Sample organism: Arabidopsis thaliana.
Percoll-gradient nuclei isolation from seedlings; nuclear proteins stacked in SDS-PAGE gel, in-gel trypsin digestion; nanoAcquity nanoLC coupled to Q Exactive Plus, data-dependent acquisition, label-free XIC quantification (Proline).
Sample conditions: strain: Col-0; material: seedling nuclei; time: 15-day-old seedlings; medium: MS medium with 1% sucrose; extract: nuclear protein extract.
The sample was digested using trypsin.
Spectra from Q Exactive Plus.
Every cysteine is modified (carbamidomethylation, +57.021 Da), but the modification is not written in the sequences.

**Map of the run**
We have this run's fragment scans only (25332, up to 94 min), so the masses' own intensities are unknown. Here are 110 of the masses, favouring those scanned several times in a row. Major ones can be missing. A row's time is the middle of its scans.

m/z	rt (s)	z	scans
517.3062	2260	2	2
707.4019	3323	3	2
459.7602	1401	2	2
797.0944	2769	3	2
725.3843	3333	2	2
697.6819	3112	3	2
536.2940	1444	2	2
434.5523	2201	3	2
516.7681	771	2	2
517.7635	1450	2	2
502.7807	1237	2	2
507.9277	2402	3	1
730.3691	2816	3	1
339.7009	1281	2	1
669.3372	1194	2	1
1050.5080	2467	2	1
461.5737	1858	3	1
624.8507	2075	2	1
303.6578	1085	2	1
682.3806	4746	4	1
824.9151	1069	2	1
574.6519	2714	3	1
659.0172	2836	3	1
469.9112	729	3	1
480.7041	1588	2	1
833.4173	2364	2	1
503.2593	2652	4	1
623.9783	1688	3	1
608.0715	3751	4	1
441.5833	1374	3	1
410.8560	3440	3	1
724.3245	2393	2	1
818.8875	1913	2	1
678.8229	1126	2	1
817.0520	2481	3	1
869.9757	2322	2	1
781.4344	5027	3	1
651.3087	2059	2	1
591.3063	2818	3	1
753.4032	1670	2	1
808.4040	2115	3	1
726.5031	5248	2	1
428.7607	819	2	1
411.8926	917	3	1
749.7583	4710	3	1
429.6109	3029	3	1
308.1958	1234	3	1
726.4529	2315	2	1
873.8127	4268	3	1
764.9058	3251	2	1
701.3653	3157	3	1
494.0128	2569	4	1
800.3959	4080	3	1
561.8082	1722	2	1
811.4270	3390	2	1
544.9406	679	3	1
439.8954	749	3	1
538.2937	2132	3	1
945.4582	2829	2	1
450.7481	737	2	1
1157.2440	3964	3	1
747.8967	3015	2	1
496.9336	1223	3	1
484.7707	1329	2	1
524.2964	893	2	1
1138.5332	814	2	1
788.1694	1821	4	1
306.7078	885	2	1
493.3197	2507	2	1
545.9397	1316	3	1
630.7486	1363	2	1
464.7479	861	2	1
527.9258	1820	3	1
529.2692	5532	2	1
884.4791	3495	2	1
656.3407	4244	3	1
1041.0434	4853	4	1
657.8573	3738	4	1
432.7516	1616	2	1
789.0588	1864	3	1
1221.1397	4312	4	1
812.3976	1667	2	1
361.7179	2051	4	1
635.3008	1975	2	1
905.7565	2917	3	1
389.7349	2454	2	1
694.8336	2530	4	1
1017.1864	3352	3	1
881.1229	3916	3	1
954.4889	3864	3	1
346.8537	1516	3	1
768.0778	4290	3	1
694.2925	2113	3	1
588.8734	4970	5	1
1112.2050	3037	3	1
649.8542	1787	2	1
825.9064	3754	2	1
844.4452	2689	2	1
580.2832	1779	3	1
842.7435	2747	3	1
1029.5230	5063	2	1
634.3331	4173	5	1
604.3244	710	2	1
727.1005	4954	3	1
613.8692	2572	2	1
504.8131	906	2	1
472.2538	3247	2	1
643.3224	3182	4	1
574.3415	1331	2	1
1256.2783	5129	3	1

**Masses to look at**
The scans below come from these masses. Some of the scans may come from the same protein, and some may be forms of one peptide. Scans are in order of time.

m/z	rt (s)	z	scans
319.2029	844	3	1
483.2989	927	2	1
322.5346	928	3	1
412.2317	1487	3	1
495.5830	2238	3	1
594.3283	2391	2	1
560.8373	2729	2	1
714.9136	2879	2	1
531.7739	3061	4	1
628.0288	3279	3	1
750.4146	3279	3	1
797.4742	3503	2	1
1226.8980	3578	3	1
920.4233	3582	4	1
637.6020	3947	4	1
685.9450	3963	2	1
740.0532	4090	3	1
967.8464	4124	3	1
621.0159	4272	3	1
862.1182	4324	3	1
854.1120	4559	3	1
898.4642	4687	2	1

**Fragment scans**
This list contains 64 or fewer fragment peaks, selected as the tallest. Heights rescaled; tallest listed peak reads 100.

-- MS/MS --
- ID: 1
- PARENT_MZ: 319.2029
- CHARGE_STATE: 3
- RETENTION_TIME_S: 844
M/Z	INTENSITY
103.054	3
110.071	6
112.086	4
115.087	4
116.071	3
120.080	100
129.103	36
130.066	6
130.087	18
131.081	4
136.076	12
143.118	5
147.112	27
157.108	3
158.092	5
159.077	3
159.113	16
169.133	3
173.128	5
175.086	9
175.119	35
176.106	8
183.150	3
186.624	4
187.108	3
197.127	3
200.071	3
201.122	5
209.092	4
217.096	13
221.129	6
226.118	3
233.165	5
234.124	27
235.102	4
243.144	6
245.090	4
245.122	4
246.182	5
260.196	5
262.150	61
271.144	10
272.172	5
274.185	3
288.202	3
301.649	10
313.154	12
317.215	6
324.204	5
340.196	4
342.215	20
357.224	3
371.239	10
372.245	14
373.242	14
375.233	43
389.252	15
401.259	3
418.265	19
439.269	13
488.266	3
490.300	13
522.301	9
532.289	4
Putative peptide: NKVPVTGLK
Conf.: 0.99
Runners-up: none in contention
Assignments: 147.112 -> y(1), 260.196 -> y(2), 317.215 -> y(3), 159.113 -> y(3)^2, 418.265 -> y(4), 243.144 -> b(2), 342.215 -> b(3), 439.269 -> b(4), 129.103 -> y(1)-H2O, 130.087 -> y(1)-NH3, 201.122 -> y(4)-NH3^2, 226.118 -> b(2)-NH3, 324.204 -> b(3)-H2O, 340.196 -> b(7)-NH3^2

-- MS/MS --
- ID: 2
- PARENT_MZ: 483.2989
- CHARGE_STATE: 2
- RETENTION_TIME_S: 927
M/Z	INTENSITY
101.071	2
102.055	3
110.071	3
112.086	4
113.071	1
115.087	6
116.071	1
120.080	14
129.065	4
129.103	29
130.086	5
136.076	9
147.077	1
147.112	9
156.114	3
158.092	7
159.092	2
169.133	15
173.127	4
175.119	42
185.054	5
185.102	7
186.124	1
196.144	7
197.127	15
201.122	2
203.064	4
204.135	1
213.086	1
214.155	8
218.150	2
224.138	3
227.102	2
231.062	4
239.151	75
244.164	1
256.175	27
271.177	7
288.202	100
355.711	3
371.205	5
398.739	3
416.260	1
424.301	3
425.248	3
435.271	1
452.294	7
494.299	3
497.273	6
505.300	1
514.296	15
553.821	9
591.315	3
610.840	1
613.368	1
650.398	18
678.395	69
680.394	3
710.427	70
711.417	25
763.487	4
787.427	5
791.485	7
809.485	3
Putative peptide: VRPVPEIR
Conf.: 0.99
Runners-up: none in contention
Assignments: 175.119 -> y(1), 288.202 -> y(2), 514.296 -> y(4), 613.368 -> y(5), 710.427 -> y(6), 355.711 -> y(6)^2, 256.175 -> b(2), 452.294 -> b(4), 678.395 -> b(6), 791.485 -> b(7), 158.092 -> y(1)-NH3, 271.177 -> y(2)-NH3, 497.273 -> y(4)-NH3, 425.248 -> y(7)-NH3^2, 239.151 -> b(2)-NH3, 435.271 -> b(4)-NH3, 424.301 -> a(4), 650.398 -> a(6), 763.487 -> a(7), 169.133 -> int PV-CO, 197.127 -> int PV, 227.102 -> int PE, 102.055 -> imm E, 112.086 -> imm R-NH3

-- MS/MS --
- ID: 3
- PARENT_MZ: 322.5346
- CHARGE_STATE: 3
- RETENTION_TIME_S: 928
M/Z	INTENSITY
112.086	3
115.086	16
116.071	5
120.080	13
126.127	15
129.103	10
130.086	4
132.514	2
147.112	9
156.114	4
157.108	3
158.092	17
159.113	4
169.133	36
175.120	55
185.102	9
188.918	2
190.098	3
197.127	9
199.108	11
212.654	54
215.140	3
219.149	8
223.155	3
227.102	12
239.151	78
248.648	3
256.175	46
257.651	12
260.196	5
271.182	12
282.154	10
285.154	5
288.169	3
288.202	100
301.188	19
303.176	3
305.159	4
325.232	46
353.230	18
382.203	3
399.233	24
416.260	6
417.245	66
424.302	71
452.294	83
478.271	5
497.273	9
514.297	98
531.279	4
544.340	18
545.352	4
Same neutral mass as scan 2, at another charge and at about the same time. The peaks in common include scan 2's b(2), b(4), y(1), y(2) and y(4).
Putative peptide: VRPVPEIR
Conf.: 0.99
Runners-up: none in contention
Assignments: 175.120 -> y(1), 288.202 -> y(2), 417.245 -> y(3), 514.297 -> y(4), 257.651 -> y(4)^2, 256.175 -> b(2), 353.230 -> b(3), 452.294 -> b(4), 157.108 -> y(1)-H2O, 158.092 -> y(1)-NH3, 399.233 -> y(3)-H2O, 497.273 -> y(4)-NH3, 248.648 -> y(4)-H2O^2, 239.151 -> b(2)-NH3, 120.080 -> b(2)-NH3^2, 325.232 -> a(3), 424.302 -> a(4), 169.133 -> int PV-CO, 197.127 -> int PV, 199.108 -> int PE-CO, 227.102 -> int PE, 112.086 -> imm R-NH3

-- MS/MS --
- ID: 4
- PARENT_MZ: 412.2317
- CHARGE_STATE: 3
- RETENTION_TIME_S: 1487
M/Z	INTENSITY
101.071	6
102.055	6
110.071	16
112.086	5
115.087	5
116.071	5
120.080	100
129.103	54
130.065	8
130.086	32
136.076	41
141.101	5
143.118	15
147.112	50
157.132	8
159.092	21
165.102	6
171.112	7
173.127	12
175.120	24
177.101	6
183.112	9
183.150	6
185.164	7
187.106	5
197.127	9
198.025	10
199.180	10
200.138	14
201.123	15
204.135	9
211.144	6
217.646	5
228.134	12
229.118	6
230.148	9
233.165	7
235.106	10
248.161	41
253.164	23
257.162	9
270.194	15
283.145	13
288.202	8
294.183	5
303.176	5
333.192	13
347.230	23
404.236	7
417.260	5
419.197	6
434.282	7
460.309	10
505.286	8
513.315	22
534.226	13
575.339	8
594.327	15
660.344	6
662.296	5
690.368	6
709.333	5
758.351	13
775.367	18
Putative peptide: IRFQDDLVTK
Conf.: 0.99
Runners-up: none in contention
Assignments: 147.112 -> y(1), 248.161 -> y(2), 347.230 -> y(3), 460.309 -> y(4), 575.339 -> y(5), 690.368 -> y(6), 270.194 -> b(2), 417.260 -> b(3), 660.344 -> b(5), 775.367 -> b(6), 129.103 -> y(1)-H2O, 130.086 -> y(1)-NH3, 230.148 -> y(2)-H2O, 116.071 -> y(2)-NH3^2, 253.164 -> b(2)-NH3, 758.351 -> b(6)-NH3, 173.127 -> int VT-CO, 183.112 -> int VT-H2O, 201.123 -> int VT, 229.118 -> int DL, 101.071 -> imm Q, 112.086 -> imm R-NH3, 120.080 -> imm F

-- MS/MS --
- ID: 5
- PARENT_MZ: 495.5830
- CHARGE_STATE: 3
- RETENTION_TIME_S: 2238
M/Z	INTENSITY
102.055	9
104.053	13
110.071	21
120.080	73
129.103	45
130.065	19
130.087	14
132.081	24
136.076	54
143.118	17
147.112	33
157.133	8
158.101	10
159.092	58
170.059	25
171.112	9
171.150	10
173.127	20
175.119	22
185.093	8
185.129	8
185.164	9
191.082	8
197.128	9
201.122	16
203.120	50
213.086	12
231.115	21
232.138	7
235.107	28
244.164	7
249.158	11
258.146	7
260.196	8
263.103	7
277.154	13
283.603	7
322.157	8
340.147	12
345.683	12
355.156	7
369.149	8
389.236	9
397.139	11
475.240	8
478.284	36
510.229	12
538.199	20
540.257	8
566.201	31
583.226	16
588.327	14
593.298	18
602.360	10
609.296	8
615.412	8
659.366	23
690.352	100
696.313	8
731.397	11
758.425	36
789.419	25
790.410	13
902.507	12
Putative peptide: WSDGHIVPDFVGR
Conf.: 0.99
Runners-up: none in contention
Assignments: 175.119 -> y(1), 232.138 -> y(2), 478.284 -> y(4), 593.298 -> y(5), 690.352 -> y(6), 345.683 -> y(6)^2, 789.419 -> y(7), 902.507 -> y(8), 583.226 -> b(5), 696.313 -> b(6), 110.071 -> imm H, 120.080 -> imm F, 159.092 -> imm W

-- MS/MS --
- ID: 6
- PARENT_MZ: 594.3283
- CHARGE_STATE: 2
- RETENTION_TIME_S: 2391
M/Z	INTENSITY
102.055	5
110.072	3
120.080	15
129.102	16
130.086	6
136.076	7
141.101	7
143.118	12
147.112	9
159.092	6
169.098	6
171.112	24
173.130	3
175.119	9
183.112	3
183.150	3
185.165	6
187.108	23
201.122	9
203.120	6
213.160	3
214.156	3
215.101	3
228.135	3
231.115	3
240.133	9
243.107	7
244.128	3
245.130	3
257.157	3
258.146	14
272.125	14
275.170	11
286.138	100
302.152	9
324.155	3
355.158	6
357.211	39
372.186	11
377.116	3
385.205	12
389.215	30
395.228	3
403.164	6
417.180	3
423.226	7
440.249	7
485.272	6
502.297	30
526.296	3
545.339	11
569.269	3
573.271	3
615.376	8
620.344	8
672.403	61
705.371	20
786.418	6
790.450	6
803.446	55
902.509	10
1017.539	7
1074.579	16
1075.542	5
Putative peptide: LGDVMGILNQK
Conf.: 0.99
Runners-up: none in contention
Assignments: 147.112 -> y(1), 275.170 -> y(2), 389.215 -> y(3), 502.297 -> y(4), 615.376 -> y(5), 672.403 -> y(6), 803.446 -> y(7), 902.509 -> y(8), 1017.539 -> y(9), 1074.579 -> y(10), 171.112 -> b(2), 286.138 -> b(3), 385.205 -> b(4), 573.271 -> b(6), 129.102 -> y(1)-H2O, 130.086 -> y(1)-NH3, 257.157 -> y(2)-H2O, 372.186 -> y(3)-NH3, 485.272 -> y(4)-NH3, 786.418 -> y(7)-NH3, 143.118 -> a(2), 258.146 -> a(3), 357.211 -> a(4), 187.108 -> int DV-CO, 203.120 -> int VM-CO, 215.101 -> int DV, 228.135 -> int LN, 231.115 -> int VM, 243.107 -> int NQ, 272.125 -> int GDV, 302.152 -> int MGI, 403.164 -> int GDVM

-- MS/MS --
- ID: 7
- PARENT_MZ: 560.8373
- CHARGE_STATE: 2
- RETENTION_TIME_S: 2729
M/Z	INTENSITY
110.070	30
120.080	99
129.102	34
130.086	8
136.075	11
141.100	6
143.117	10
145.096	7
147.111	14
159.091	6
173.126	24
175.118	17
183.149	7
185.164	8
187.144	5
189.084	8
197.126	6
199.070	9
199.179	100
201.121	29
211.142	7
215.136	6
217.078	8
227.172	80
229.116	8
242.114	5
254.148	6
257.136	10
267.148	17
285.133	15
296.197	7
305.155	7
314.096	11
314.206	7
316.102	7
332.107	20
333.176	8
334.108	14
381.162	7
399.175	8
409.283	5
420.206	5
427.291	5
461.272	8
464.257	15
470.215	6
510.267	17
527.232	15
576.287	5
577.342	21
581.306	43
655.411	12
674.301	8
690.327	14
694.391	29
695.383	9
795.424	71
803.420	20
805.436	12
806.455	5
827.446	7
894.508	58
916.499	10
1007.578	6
Putative peptide: LLVTLASTFR
Conf.: 0.99
Runners-up: none in contention
Assignments: 175.118 -> y(1), 510.267 -> y(4), 581.306 -> y(5), 694.391 -> y(6), 795.424 -> y(7), 894.508 -> y(8), 1007.578 -> y(9), 227.172 -> b(2), 427.291 -> b(4), 305.155 -> y(2)-NH3, 409.283 -> b(4)-H2O, 199.179 -> a(2), 173.126 -> int VT-CO, 201.121 -> int VT, 296.197 -> int LVT-H2O, 314.206 -> int LVT, 120.080 -> imm F

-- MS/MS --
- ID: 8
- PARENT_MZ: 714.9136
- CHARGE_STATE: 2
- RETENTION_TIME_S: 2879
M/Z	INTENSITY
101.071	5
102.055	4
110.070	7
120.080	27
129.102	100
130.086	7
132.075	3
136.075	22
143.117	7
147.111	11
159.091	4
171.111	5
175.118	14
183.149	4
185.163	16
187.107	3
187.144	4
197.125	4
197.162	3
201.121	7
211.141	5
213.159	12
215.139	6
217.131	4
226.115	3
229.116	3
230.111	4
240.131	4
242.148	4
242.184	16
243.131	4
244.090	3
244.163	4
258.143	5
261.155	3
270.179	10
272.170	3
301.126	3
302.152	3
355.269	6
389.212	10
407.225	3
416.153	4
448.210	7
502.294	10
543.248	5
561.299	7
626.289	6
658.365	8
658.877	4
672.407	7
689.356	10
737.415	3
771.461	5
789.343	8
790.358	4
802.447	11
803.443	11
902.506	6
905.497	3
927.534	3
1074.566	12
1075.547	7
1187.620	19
Against scan 6, the neutral mass is about 241.17 Da heavier. Shared peaks include that scan's y(1), y(3), y(4), y(6), y(7), y(8) and y(10).
Putative peptide: IKLGDVMGILNQK
Conf.: 0.99
Runners-up: none in contention
Assignments: 147.111 -> y(1), 389.212 -> y(3), 502.294 -> y(4), 672.407 -> y(6), 803.443 -> y(7), 902.506 -> y(8), 1074.566 -> y(10), 658.365 -> y(12)^2, 242.184 -> b(2), 355.269 -> b(3), 927.534 -> b(9), 129.102 -> y(1)-H2O, 130.086 -> y(1)-NH3, 258.143 -> y(2)-NH3, 302.152 -> int MGI, 101.071 -> imm Q
Probable second peptide in the scan: HYDPLYPFGFGLTTKPYK/3 at m/z 715.37, with 301.126 -> b(2), 407.225 -> y(3), 416.153 -> b(3), 626.289 -> b(5), 737.415 -> y(6)

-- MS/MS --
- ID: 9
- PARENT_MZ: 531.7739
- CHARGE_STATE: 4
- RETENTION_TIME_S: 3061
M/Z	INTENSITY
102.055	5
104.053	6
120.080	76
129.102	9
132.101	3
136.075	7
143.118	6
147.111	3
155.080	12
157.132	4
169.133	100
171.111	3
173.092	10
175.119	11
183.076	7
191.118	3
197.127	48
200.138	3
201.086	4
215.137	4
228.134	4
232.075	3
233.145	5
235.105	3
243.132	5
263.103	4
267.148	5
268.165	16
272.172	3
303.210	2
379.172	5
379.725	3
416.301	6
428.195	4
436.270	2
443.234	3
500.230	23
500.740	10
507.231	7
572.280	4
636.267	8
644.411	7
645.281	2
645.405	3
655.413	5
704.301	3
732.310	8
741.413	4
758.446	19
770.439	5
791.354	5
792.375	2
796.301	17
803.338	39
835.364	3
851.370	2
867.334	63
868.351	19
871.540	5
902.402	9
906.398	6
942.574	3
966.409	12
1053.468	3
Putative peptide: EAFDFRPGMMAINLDLKR
Conf.: 0.90
Runners-up: none in contention
Assignments: 175.119 -> y(1), 303.210 -> y(2), 416.301 -> y(3), 644.411 -> y(5), 758.446 -> y(6), 379.725 -> y(6)^2, 871.540 -> y(7), 436.270 -> y(7)^2, 942.574 -> y(8), 201.086 -> b(2), 200.138 -> y(3)-NH3^2, 741.413 -> y(6)-NH3, 183.076 -> b(2)-H2O, 902.402 -> b(8)-H2O, 102.055 -> a(1), 173.092 -> a(2), 104.053 -> imm M, 120.080 -> imm F

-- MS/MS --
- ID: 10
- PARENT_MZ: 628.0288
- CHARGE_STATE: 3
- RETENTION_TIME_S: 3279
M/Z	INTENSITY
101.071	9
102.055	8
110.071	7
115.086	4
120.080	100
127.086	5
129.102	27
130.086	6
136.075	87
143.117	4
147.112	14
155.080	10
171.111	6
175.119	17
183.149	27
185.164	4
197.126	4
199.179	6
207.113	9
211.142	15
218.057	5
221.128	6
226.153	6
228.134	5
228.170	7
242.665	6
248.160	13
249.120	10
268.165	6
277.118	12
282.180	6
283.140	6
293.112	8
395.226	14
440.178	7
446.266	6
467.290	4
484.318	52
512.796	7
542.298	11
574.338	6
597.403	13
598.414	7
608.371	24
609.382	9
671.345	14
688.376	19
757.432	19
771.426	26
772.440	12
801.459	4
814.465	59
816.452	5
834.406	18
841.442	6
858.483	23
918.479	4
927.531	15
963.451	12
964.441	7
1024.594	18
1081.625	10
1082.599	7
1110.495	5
Putative peptide: KFAVQNLGPLGCLPIVR
Conf.: 0.99
Runners-up: none in contention
Assignments: 175.119 -> y(1), 484.318 -> y(4), 242.665 -> y(4)^2, 597.403 -> y(5), 757.432 -> y(6), 814.465 -> y(7), 927.531 -> y(8), 1024.594 -> y(9), 512.796 -> y(9)^2, 1081.625 -> y(10), 574.338 -> b(5), 688.376 -> b(6), 801.459 -> b(7), 858.483 -> b(8), 467.290 -> y(4)-NH3, 671.345 -> b(6)-NH3, 841.442 -> b(8)-NH3, 127.086 -> int GP-CO, 143.117 -> int AV-CO, 155.080 -> int GP, 171.111 -> int AV, 183.149 -> int PL-CO, 211.142 -> int PL, 218.057 -> int GC, 228.134 -> int VQ, 268.165 -> int LGP, 101.071 -> imm Q, 120.080 -> imm F
Probable second peptide in the scan: TPKPIAYFEYEFFTK/3 at m/z 627.65, with 147.112 -> y(1), 248.160 -> y(2), 395.226 -> y(3), 542.298 -> y(4), 608.371 -> b(6), 834.406 -> y(6)

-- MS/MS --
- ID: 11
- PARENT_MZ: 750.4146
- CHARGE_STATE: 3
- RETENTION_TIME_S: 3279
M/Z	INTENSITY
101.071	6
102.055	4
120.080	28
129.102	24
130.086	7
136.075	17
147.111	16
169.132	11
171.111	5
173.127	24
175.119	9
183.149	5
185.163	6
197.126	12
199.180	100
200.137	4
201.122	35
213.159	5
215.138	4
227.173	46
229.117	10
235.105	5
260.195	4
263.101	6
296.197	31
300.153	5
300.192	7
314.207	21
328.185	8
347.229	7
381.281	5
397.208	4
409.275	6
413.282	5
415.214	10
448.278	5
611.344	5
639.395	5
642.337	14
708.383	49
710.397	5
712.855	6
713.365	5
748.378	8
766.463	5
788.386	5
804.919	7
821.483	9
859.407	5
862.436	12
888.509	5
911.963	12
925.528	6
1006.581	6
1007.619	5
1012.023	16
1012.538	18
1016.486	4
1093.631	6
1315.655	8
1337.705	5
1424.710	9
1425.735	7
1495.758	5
Putative peptide: LLSLVDLASDESGKIPYTSIK
Conf.: 0.99
Runners-up: none in contention
Assignments: 147.111 -> y(1), 260.195 -> y(2), 347.229 -> y(3), 448.278 -> y(4), 611.344 -> y(5), 708.383 -> y(6), 821.483 -> y(7), 1006.581 -> y(9), 1093.631 -> y(10), 1337.705 -> y(12), 1424.710 -> y(13), 712.855 -> y(13)^2, 1495.758 -> y(14), 748.378 -> y(14)^2, 804.919 -> y(15)^2, 862.436 -> y(16)^2, 911.963 -> y(17)^2, 1012.023 -> y(19)^2, 227.173 -> b(2), 314.207 -> b(3), 129.102 -> y(1)-H2O, 130.086 -> y(1)-NH3, 296.197 -> b(3)-H2O, 409.275 -> b(4)-H2O, 199.180 -> a(2), 173.127 -> int LS-CO, 185.163 -> int LV-CO, 201.122 -> int LS, 213.159 -> int LV, 229.117 -> int DL, 300.153 -> int DLA, 328.185 -> int LVD, 415.214 -> int SLVD, 102.055 -> imm E, 136.075 -> imm Y

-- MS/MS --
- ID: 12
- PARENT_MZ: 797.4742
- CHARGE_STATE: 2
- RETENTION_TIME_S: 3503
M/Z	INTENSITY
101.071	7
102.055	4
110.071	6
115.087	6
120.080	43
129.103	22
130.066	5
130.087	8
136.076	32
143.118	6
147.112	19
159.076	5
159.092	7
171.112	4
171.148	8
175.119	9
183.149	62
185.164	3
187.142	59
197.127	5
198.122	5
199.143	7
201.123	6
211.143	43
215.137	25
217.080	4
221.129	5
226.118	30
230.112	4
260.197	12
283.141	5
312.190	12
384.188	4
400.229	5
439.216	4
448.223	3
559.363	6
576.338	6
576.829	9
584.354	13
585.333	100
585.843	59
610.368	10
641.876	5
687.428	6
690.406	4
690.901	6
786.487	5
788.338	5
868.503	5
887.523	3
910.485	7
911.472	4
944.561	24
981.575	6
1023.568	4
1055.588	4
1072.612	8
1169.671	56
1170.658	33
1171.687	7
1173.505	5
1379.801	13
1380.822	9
Putative peptide: TIPLPQGTVQWILK
Conf.: 0.99
Runners-up: none in contention
Assignments: 147.112 -> y(1), 260.197 -> y(2), 559.363 -> y(4), 687.428 -> y(5), 786.487 -> y(6), 887.523 -> y(7), 944.561 -> y(8), 1072.612 -> y(9), 1169.671 -> y(10), 585.333 -> y(10)^2, 641.876 -> y(11)^2, 1379.801 -> y(12), 690.406 -> y(12)^2, 215.137 -> b(2), 312.190 -> b(3), 129.103 -> y(1)-H2O, 130.087 -> y(1)-NH3, 1055.588 -> y(9)-NH3, 576.338 -> y(10)-H2O^2, 576.829 -> y(10)-NH3^2, 197.127 -> b(2)-H2O, 187.142 -> a(2), 159.076 -> int GT, 183.149 -> int IP-CO, 198.122 -> int PQ-CO, 201.123 -> int TV, 211.143 -> int IP, 226.118 -> int PQ, 283.141 -> int PQG, 384.188 -> int PQGT, 101.071 -> imm Q, 159.092 -> imm W, 690.901 -> y(12)^2+i

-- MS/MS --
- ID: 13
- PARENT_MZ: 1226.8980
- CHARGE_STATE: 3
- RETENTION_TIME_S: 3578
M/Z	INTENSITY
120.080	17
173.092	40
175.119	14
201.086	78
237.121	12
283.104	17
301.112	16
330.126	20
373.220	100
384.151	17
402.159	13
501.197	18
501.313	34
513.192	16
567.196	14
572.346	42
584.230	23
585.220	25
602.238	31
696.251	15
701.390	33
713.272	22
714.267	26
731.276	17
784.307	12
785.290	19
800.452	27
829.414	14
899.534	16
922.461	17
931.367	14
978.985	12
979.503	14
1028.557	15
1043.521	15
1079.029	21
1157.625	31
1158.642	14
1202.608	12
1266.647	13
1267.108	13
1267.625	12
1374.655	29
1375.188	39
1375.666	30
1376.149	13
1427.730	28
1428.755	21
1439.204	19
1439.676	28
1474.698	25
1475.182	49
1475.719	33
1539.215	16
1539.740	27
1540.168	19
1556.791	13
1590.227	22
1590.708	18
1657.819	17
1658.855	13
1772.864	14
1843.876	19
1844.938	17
Putative peptide: AEEGNTEAESEEFVAEIADTEGNVEEVVEAKPTR
Conf.: 0.99
Runners-up: none in contention
Assignments: 175.119 -> y(1), 373.220 -> y(3), 501.313 -> y(4), 572.346 -> y(5), 701.390 -> y(6), 800.452 -> y(7), 899.534 -> y(8), 1028.557 -> y(9), 1157.625 -> y(10), 1427.730 -> y(13), 1556.791 -> y(14), 1657.819 -> y(15), 829.414 -> y(15)^2, 1772.864 -> y(16), 1843.876 -> y(17), 922.461 -> y(17)^2, 978.985 -> y(18)^2, 1043.521 -> y(19)^2, 1079.029 -> y(20)^2, 1266.647 -> y(23)^2, 1374.655 -> y(25)^2, 1439.204 -> y(26)^2, 1474.698 -> y(27)^2, 1539.215 -> y(28)^2, 201.086 -> b(2), 330.126 -> b(3), 501.197 -> b(5), 602.238 -> b(6), 731.276 -> b(7), 931.367 -> b(9), 1539.740 -> y(14)-NH3, 584.230 -> b(6)-H2O, 585.220 -> b(6)-NH3, 713.272 -> b(7)-H2O, 714.267 -> b(7)-NH3, 784.307 -> b(8)-H2O, 785.290 -> b(8)-NH3, 173.092 -> a(2), 283.104 -> int EGN-H2O, 301.112 -> int EGN, 402.159 -> int EGNT, 120.080 -> imm F

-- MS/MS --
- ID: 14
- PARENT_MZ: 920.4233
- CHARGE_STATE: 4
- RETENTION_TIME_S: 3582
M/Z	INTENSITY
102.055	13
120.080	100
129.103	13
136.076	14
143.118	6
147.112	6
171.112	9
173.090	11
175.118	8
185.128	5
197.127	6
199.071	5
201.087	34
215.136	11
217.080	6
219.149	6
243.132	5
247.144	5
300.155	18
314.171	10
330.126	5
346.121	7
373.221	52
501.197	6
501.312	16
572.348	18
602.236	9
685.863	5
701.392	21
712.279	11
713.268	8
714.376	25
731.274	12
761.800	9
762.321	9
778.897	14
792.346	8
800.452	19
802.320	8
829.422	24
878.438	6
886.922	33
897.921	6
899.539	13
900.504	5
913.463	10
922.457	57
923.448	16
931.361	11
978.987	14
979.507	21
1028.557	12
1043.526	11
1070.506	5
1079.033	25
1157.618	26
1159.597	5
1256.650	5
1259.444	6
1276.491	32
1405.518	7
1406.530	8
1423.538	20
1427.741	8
The same neutral mass as scan 13, at another charge and at about the same time. Shared peaks include that scan's y(9), y(10), y(13), y(15)^2, y(17)^2, y(18)^2, y(19)^2 and y(20)^2.
Putative peptide: AEEGNTEAESEEFVAEIADTEGNVEEVVEAKPTR
Conf.: 0.99
Runners-up: none in contention
Assignments: 175.118 -> y(1), 373.221 -> y(3), 501.312 -> y(4), 572.348 -> y(5), 701.392 -> y(6), 800.452 -> y(7), 899.539 -> y(8), 1028.557 -> y(9), 1157.618 -> y(10), 685.863 -> y(12)^2, 1427.741 -> y(13), 714.376 -> y(13)^2, 778.897 -> y(14)^2, 829.422 -> y(15)^2, 886.922 -> y(16)^2, 922.457 -> y(17)^2, 978.987 -> y(18)^2, 1043.526 -> y(19)^2, 1079.033 -> y(20)^2, 201.087 -> b(2), 330.126 -> b(3), 501.197 -> b(5), 602.236 -> b(6), 731.274 -> b(7), 802.320 -> b(8), 931.361 -> b(9), 1276.491 -> b(12), 1423.538 -> b(13), 878.438 -> y(16)-NH3^2, 913.463 -> y(17)-H2O^2, 1070.506 -> y(20)-NH3^2, 713.268 -> b(7)-H2O, 1259.444 -> b(12)-NH3, 1405.518 -> b(13)-H2O, 1406.530 -> b(13)-NH3, 173.090 -> a(2), 143.118 -> int VA-CO, 171.112 -> int VA, 185.128 -> int IA, 199.071 -> int ES-H2O, 215.136 -> int EI-CO, 217.080 -> int ES, 219.149 -> int FV-CO, 243.132 -> int EI, 247.144 -> int FV, 300.155 -> int VAE, 314.171 -> int AEI, 346.121 -> int ESE, 102.055 -> imm E, 120.080 -> imm F

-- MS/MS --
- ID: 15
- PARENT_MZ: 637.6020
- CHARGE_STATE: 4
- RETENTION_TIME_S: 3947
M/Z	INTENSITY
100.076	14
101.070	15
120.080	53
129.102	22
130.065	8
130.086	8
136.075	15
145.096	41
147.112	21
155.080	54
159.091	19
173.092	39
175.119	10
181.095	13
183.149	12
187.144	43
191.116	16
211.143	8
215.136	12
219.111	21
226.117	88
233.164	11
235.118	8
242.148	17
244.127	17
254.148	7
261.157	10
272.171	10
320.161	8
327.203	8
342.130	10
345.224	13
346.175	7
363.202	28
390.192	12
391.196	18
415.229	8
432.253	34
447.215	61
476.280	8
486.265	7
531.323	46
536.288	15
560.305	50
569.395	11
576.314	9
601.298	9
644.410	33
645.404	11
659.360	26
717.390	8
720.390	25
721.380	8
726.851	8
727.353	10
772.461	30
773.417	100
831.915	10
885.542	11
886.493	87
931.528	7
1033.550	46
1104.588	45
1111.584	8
Putative peptide: STPHIPEVHIPEDPILQLVSGLR
Conf.: 0.90
Runners-up: none in contention
Assignments: 175.119 -> y(1), 345.224 -> y(3), 432.253 -> y(4), 531.323 -> y(5), 644.410 -> y(6), 772.461 -> y(7), 885.542 -> y(8), 536.288 -> b(5), 1111.584 -> b(10), 726.851 -> b(13)^2, 831.915 -> b(15)^2, 415.229 -> y(4)-NH3, 101.070 -> imm Q, 727.353 -> b(13)^2+i

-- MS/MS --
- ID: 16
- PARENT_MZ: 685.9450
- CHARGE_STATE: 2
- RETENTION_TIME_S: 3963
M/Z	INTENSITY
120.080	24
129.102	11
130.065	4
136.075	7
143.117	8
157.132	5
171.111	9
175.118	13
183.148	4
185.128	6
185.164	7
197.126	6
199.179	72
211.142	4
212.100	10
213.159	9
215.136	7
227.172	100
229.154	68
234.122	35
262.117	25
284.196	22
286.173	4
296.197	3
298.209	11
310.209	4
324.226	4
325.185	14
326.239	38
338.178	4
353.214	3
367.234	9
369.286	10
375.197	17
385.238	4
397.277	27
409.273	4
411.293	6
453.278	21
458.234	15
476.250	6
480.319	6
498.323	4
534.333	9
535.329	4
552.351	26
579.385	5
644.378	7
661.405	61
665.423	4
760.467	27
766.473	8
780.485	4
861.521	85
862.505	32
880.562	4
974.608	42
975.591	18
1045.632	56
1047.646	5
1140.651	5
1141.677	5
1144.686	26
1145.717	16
Putative peptide: LLVAITVPLLYR
Conf.: 0.50
Runners-up: LLVAITVPILYR [0.50]
These differ only by I and L, which have the same mass.
Assignments for the leading candidate: 175.118 -> y(1), 338.178 -> y(2), 661.405 -> y(5), 760.467 -> y(6), 861.521 -> y(7), 974.608 -> y(8), 1045.632 -> y(9), 1144.686 -> y(10), 227.172 -> b(2), 326.239 -> b(3), 397.277 -> b(4), 644.378 -> y(5)-NH3, 199.179 -> a(2), 369.286 -> a(4), 143.117 -> int VA-CO, 157.132 -> int AI-CO, 171.111 -> int VA, 183.148 -> int PL-CO, 185.128 -> int AI, 185.164 -> int LV-CO, 197.126 -> int VP, 211.142 -> int PL, 213.159 -> int LV, 215.136 -> int IT, 284.196 -> int LVA, 286.173 -> int AIT, 310.209 -> int VPL, 324.226 -> int PLL, 136.075 -> imm Y

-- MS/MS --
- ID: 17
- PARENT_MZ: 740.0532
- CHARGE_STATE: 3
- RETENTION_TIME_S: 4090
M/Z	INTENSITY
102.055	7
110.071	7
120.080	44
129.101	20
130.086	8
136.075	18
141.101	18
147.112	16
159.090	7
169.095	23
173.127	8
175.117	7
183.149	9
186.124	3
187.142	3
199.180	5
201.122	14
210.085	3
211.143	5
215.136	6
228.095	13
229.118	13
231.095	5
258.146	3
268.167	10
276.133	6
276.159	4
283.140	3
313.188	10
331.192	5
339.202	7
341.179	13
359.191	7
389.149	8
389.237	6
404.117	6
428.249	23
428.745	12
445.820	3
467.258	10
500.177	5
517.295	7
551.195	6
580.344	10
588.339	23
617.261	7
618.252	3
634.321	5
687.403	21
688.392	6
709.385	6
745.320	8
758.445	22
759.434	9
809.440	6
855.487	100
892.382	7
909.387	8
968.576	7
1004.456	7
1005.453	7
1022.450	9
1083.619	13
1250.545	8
Putative peptide: ASSIFQCDLLDLPAVAQLEK
Conf.: 0.99
Runners-up: none in contention
Assignments: 147.112 -> y(1), 276.159 -> y(2), 389.237 -> y(3), 517.295 -> y(4), 588.339 -> y(5), 687.403 -> y(6), 758.445 -> y(7), 855.487 -> y(8), 428.249 -> y(8)^2, 968.576 -> y(9), 1083.619 -> y(10), 359.191 -> b(4), 634.321 -> b(6), 909.387 -> b(8), 1022.450 -> b(9), 129.101 -> y(1)-H2O, 130.086 -> y(1)-NH3, 258.146 -> y(2)-H2O, 228.095 -> b(3)-H2O, 341.179 -> b(4)-H2O, 1004.456 -> b(9)-H2O, 1005.453 -> b(9)-NH3, 141.101 -> int PA-CO, 169.095 -> int PA, 173.127 -> int SI-CO, 183.149 -> int LP-CO, 201.122 -> int SI, 211.143 -> int LP, 229.118 -> int DL, 268.167 -> int PAV, 276.133 -> int FQ, 313.188 -> int AQL, 339.202 -> int PAVA, 389.149 -> int CDL, 467.258 -> int PAVAQ, 580.344 -> int PAVAQL, 102.055 -> imm E, 120.080 -> imm F

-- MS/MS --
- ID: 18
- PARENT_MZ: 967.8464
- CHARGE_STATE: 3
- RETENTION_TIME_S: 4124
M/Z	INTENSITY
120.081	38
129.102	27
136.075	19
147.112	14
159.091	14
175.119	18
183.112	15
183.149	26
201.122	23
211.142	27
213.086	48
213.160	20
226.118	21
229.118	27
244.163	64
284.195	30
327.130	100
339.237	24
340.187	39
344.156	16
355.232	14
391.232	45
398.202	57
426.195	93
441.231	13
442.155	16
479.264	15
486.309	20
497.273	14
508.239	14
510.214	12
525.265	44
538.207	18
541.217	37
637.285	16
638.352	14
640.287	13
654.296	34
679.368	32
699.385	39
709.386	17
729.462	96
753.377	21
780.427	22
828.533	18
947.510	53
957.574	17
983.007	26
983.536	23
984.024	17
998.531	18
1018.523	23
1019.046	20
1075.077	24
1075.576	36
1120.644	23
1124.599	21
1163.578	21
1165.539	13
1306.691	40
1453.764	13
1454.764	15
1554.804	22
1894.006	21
Putative peptide: IDPDNVVLAAPLETFGEYEVPLKFPK
Conf.: 0.99
Runners-up: none in contention
Assignments: 147.112 -> y(1), 244.163 -> y(2), 391.232 -> y(3), 729.462 -> y(6), 828.533 -> y(7), 957.574 -> y(8), 1120.644 -> y(9), 1306.691 -> y(11), 1453.764 -> y(12), 1554.804 -> y(13), 1894.006 -> y(16), 947.510 -> y(16)^2, 983.007 -> y(17)^2, 1018.523 -> y(18)^2, 1075.077 -> y(19)^2, 1124.599 -> y(20)^2, 229.118 -> b(2), 654.296 -> b(6), 753.377 -> b(7), 129.102 -> y(1)-H2O, 538.207 -> b(5)-NH3, 637.285 -> b(6)-NH3, 201.122 -> a(2), 183.149 -> int PL-CO, 211.142 -> int PL, 213.086 -> int DP, 213.160 -> int VL, 284.195 -> int VLA, 327.130 -> int PDN, 339.237 -> int PLK, 340.187 -> int PLE, 355.232 -> int VLAA, 426.195 -> int PDNV, 441.231 -> int PLET, 442.155 -> int DPDN, 525.265 -> int PDNVV, 120.081 -> imm F, 136.075 -> imm Y, 1075.576 -> y(19)^2+i, 1454.764 -> y(12)+i

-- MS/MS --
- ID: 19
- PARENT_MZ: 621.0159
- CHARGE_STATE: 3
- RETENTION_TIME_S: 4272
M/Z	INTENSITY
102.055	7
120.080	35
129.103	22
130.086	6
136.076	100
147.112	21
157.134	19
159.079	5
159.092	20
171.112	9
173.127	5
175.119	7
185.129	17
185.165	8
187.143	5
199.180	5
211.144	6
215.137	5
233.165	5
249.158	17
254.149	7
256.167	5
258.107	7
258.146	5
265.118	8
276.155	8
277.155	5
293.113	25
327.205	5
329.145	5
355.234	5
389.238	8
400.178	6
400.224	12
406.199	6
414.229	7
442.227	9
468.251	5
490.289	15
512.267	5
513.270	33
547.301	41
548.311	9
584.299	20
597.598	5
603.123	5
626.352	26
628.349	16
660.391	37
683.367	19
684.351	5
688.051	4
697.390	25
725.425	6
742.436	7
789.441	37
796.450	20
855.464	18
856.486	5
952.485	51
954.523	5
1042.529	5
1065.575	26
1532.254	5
Putative peptide: IAAGEALAVIYELGTLEK
Conf.: 0.99
Runners-up: none in contention
Assignments: 147.112 -> y(1), 276.155 -> y(2), 389.238 -> y(3), 490.289 -> y(4), 547.301 -> y(5), 660.391 -> y(6), 789.441 -> y(7), 952.485 -> y(8), 1065.575 -> y(9), 185.129 -> b(2), 256.167 -> b(3), 442.227 -> b(5), 513.270 -> b(6), 626.352 -> b(7), 697.390 -> b(8), 796.450 -> b(9), 129.103 -> y(1)-H2O, 130.086 -> y(1)-NH3, 258.146 -> y(2)-H2O, 157.134 -> a(2), 171.112 -> int AV, 187.143 -> int TL-CO, 215.137 -> int TL, 249.158 -> int IY-CO, 258.107 -> int AGE, 265.118 -> int YE-CO, 277.155 -> int IY, 293.113 -> int YE, 329.145 -> int AAGE, 355.234 -> int ALAV, 406.199 -> int IYE, 102.055 -> imm E, 136.076 -> imm Y

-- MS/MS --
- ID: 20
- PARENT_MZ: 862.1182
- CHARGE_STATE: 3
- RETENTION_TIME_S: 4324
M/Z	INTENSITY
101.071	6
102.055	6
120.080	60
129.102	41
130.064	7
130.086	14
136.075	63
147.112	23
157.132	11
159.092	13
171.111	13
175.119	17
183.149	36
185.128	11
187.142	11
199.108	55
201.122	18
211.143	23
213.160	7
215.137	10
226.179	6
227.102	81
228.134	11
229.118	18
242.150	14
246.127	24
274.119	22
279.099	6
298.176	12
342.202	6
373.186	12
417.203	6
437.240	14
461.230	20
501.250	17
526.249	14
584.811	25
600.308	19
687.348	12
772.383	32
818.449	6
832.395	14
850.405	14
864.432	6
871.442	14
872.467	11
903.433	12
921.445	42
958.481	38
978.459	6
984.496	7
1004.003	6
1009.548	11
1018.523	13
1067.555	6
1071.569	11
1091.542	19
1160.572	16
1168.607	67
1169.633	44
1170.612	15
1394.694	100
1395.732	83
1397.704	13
Putative peptide: CIVQVSYAIGVPEPLSVFVDTYK
Conf.: 0.99
Runners-up: none in contention
Assignments: 147.112 -> y(1), 526.249 -> y(4), 772.383 -> y(6), 871.442 -> y(7), 958.481 -> y(8), 1071.569 -> y(9), 1168.607 -> y(10), 584.811 -> y(10)^2, 1394.694 -> y(12), 274.119 -> b(2), 373.186 -> b(3), 501.250 -> b(4), 600.308 -> b(5), 687.348 -> b(6), 850.405 -> b(7), 921.445 -> b(8), 1091.542 -> b(10), 129.102 -> y(1)-H2O, 130.086 -> y(1)-NH3, 984.496 -> y(18)-NH3^2, 832.395 -> b(7)-H2O, 903.433 -> b(8)-H2O, 246.127 -> a(2), 157.132 -> int AI-CO, 171.111 -> int IG, 183.149 -> int PL-CO, 185.128 -> int AI, 199.108 -> int PE-CO, 201.122 -> int LS, 211.143 -> int PL, 213.160 -> int IV, 227.102 -> int PE, 228.134 -> int VQ, 242.150 -> int AIG, 298.176 -> int PLS, 101.071 -> imm Q, 102.055 -> imm E, 120.080 -> imm F, 136.075 -> imm Y

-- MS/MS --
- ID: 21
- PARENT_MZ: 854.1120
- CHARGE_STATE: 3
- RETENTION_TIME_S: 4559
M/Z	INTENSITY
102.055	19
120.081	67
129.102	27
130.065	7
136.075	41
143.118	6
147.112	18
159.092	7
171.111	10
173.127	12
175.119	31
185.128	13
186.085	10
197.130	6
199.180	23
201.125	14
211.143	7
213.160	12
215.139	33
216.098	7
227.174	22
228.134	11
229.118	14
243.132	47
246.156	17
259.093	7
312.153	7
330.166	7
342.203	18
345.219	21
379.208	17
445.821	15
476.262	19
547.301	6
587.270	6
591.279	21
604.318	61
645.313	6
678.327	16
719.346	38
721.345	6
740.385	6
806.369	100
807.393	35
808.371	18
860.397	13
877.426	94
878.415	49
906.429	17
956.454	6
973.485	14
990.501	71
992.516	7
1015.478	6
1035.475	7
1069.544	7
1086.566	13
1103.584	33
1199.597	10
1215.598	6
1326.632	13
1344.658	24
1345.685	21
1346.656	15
Putative peptide: IESIDSLTNLEEIILASDGAMVAR
Conf.: 0.99
Runners-up: none in contention
Assignments: 175.119 -> y(1), 246.156 -> y(2), 345.219 -> y(3), 476.262 -> y(4), 547.301 -> y(5), 604.318 -> y(6), 719.346 -> y(7), 806.369 -> y(8), 877.426 -> y(9), 990.501 -> y(10), 1103.584 -> y(11), 243.132 -> b(2), 330.166 -> b(3), 645.313 -> b(6), 973.485 -> b(9), 1086.566 -> b(10), 1215.598 -> b(11), 1344.658 -> b(12), 860.397 -> y(9)-NH3, 312.153 -> b(3)-H2O, 740.385 -> b(7)-H2O, 956.454 -> b(9)-NH3, 1069.544 -> b(10)-NH3, 1326.632 -> b(12)-H2O, 215.139 -> a(2), 143.118 -> int VA-CO, 171.111 -> int VA, 173.127 -> int SI-CO, 185.128 -> int LA, 199.180 -> int II-CO, 201.125 -> int SI, 216.098 -> int TN, 227.174 -> int II, 228.134 -> int NL, 229.118 -> int ID, 259.093 -> int EE, 102.055 -> imm E

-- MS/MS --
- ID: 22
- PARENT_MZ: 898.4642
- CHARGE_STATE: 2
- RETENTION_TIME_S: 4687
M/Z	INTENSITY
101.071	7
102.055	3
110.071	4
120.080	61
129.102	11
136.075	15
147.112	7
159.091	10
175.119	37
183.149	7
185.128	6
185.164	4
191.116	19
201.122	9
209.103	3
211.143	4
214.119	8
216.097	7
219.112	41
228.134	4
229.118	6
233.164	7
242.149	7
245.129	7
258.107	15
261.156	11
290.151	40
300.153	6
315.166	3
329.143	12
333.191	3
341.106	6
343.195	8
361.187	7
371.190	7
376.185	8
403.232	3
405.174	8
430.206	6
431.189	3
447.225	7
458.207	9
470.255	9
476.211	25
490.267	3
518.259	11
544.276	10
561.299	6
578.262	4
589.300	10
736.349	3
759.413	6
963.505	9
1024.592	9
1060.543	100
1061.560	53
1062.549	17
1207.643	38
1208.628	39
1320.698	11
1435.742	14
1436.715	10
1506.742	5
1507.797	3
Putative peptide: FAAADIFPGFGWILDR
Conf.: 0.99
Runners-up: none in contention
Assignments: 175.119 -> y(1), 403.232 -> y(3), 759.413 -> y(6), 963.505 -> y(8), 1060.543 -> y(9), 1207.643 -> y(10), 1320.698 -> y(11), 1435.742 -> y(12), 219.112 -> b(2), 290.151 -> b(3), 361.187 -> b(4), 476.211 -> b(5), 589.300 -> b(6), 458.207 -> b(5)-H2O, 191.116 -> a(2), 333.191 -> a(4), 561.299 -> a(6), 201.122 -> int DI-CO, 214.119 -> int AAA, 229.118 -> int DI, 245.129 -> int FP, 258.107 -> int AAD, 300.153 -> int ADI, 371.190 -> int AADI, 376.185 -> int DIF, 447.225 -> int ADIF, 120.080 -> imm F, 159.091 -> imm W

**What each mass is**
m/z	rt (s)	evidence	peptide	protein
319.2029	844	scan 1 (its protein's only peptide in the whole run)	NKVPVTGLK	GSH1 (rests on one peptide)
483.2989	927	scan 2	VRPVPEIR	At4g17560
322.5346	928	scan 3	VRPVPEIR	At4g17560
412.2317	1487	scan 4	IRFQDDLVTK	ATP4
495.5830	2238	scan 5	WSDGHIVPDFVGR	At3g14220
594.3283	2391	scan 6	LGDVMGILNQK	At4g17560
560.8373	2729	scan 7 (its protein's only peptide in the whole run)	LLVTLASTFR	ANN3 (rests on one peptide)
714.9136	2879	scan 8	IKLGDVMGILNQK	At4g17560
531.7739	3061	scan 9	EAFDFRPGMMAINLDLKR	METK3
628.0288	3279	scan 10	KFAVQNLGPLGCLPIVR	At3g14220
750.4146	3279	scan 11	LLSLVDLASDESGKIPYTSIK	F14P3.15
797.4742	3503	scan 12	TIPLPQGTVQWILK	hypothetical protein (A0A7G2FFY4)
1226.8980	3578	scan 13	AEEGNTEAESEEFVAEIADTEGNVEEVVEAKPTR	At4g17560
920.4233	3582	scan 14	AEEGNTEAESEEFVAEIADTEGNVEEVVEAKPTR	At4g17560
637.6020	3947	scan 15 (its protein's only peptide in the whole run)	STPHIPEVHIPEDPILQLVSGLR	RTNLB4 (rests on one peptide)
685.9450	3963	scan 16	LLVAITVPLLYR (I or L uncertain)	At3g14220
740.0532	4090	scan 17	ASSIFQCDLLDLPAVAQLEK	F14P3.15
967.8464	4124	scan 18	IDPDNVVLAAPLETFGEYEVPLKFPK	hypothetical protein (A0A7G2FFY4)
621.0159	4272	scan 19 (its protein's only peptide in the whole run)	IAAGEALAVIYELGTLEK	SAT32 (rests on one peptide)
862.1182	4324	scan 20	CIVQVSYAIGVPEPLSVFVDTYK	METK3
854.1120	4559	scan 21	IESIDSLTNLEEIILASDGAMVAR	PKP1
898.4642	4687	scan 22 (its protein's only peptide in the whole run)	FAAADIFPGFGWILDR	CYP71B6 (rests on one peptide)

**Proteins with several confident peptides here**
- Scans 2, 3, 6, 8, 13 and 14: 4 peptides of Large ribosomal subunit protein bL19cz (At4g17560, Q8W463). These scans cover residues 72-105, 109-121 and 129-136 of its 225 residues.
- Scans 5, 10 and 16: 3 peptides of GDSL esterase/lipase At3g14220 (At3g14220, Q9LJP2). These scans cover residues 72-84, 201-217 and 244-255 of its 363 residues.
- Scans 9 and 20: 2 peptides of S-adenosylmethionine synthase 3 (METK3, Q9SJL8). These scans cover residues 302-324 and 339-356 of its 390 residues.
- Scans 11 and 17: 2 peptides of Eukaryotic translation initiation factor 3 subunit M (F14P3.15, Q8W4A0). These scans cover residues 233-252 and 301-321 of its 417 residues.
- Scans 12 and 18: 2 peptides of hypothetical protein (AT9943_LOCUS22036, A0A7G2FFY4). These scans cover residues 176-215 of its 1845 residues.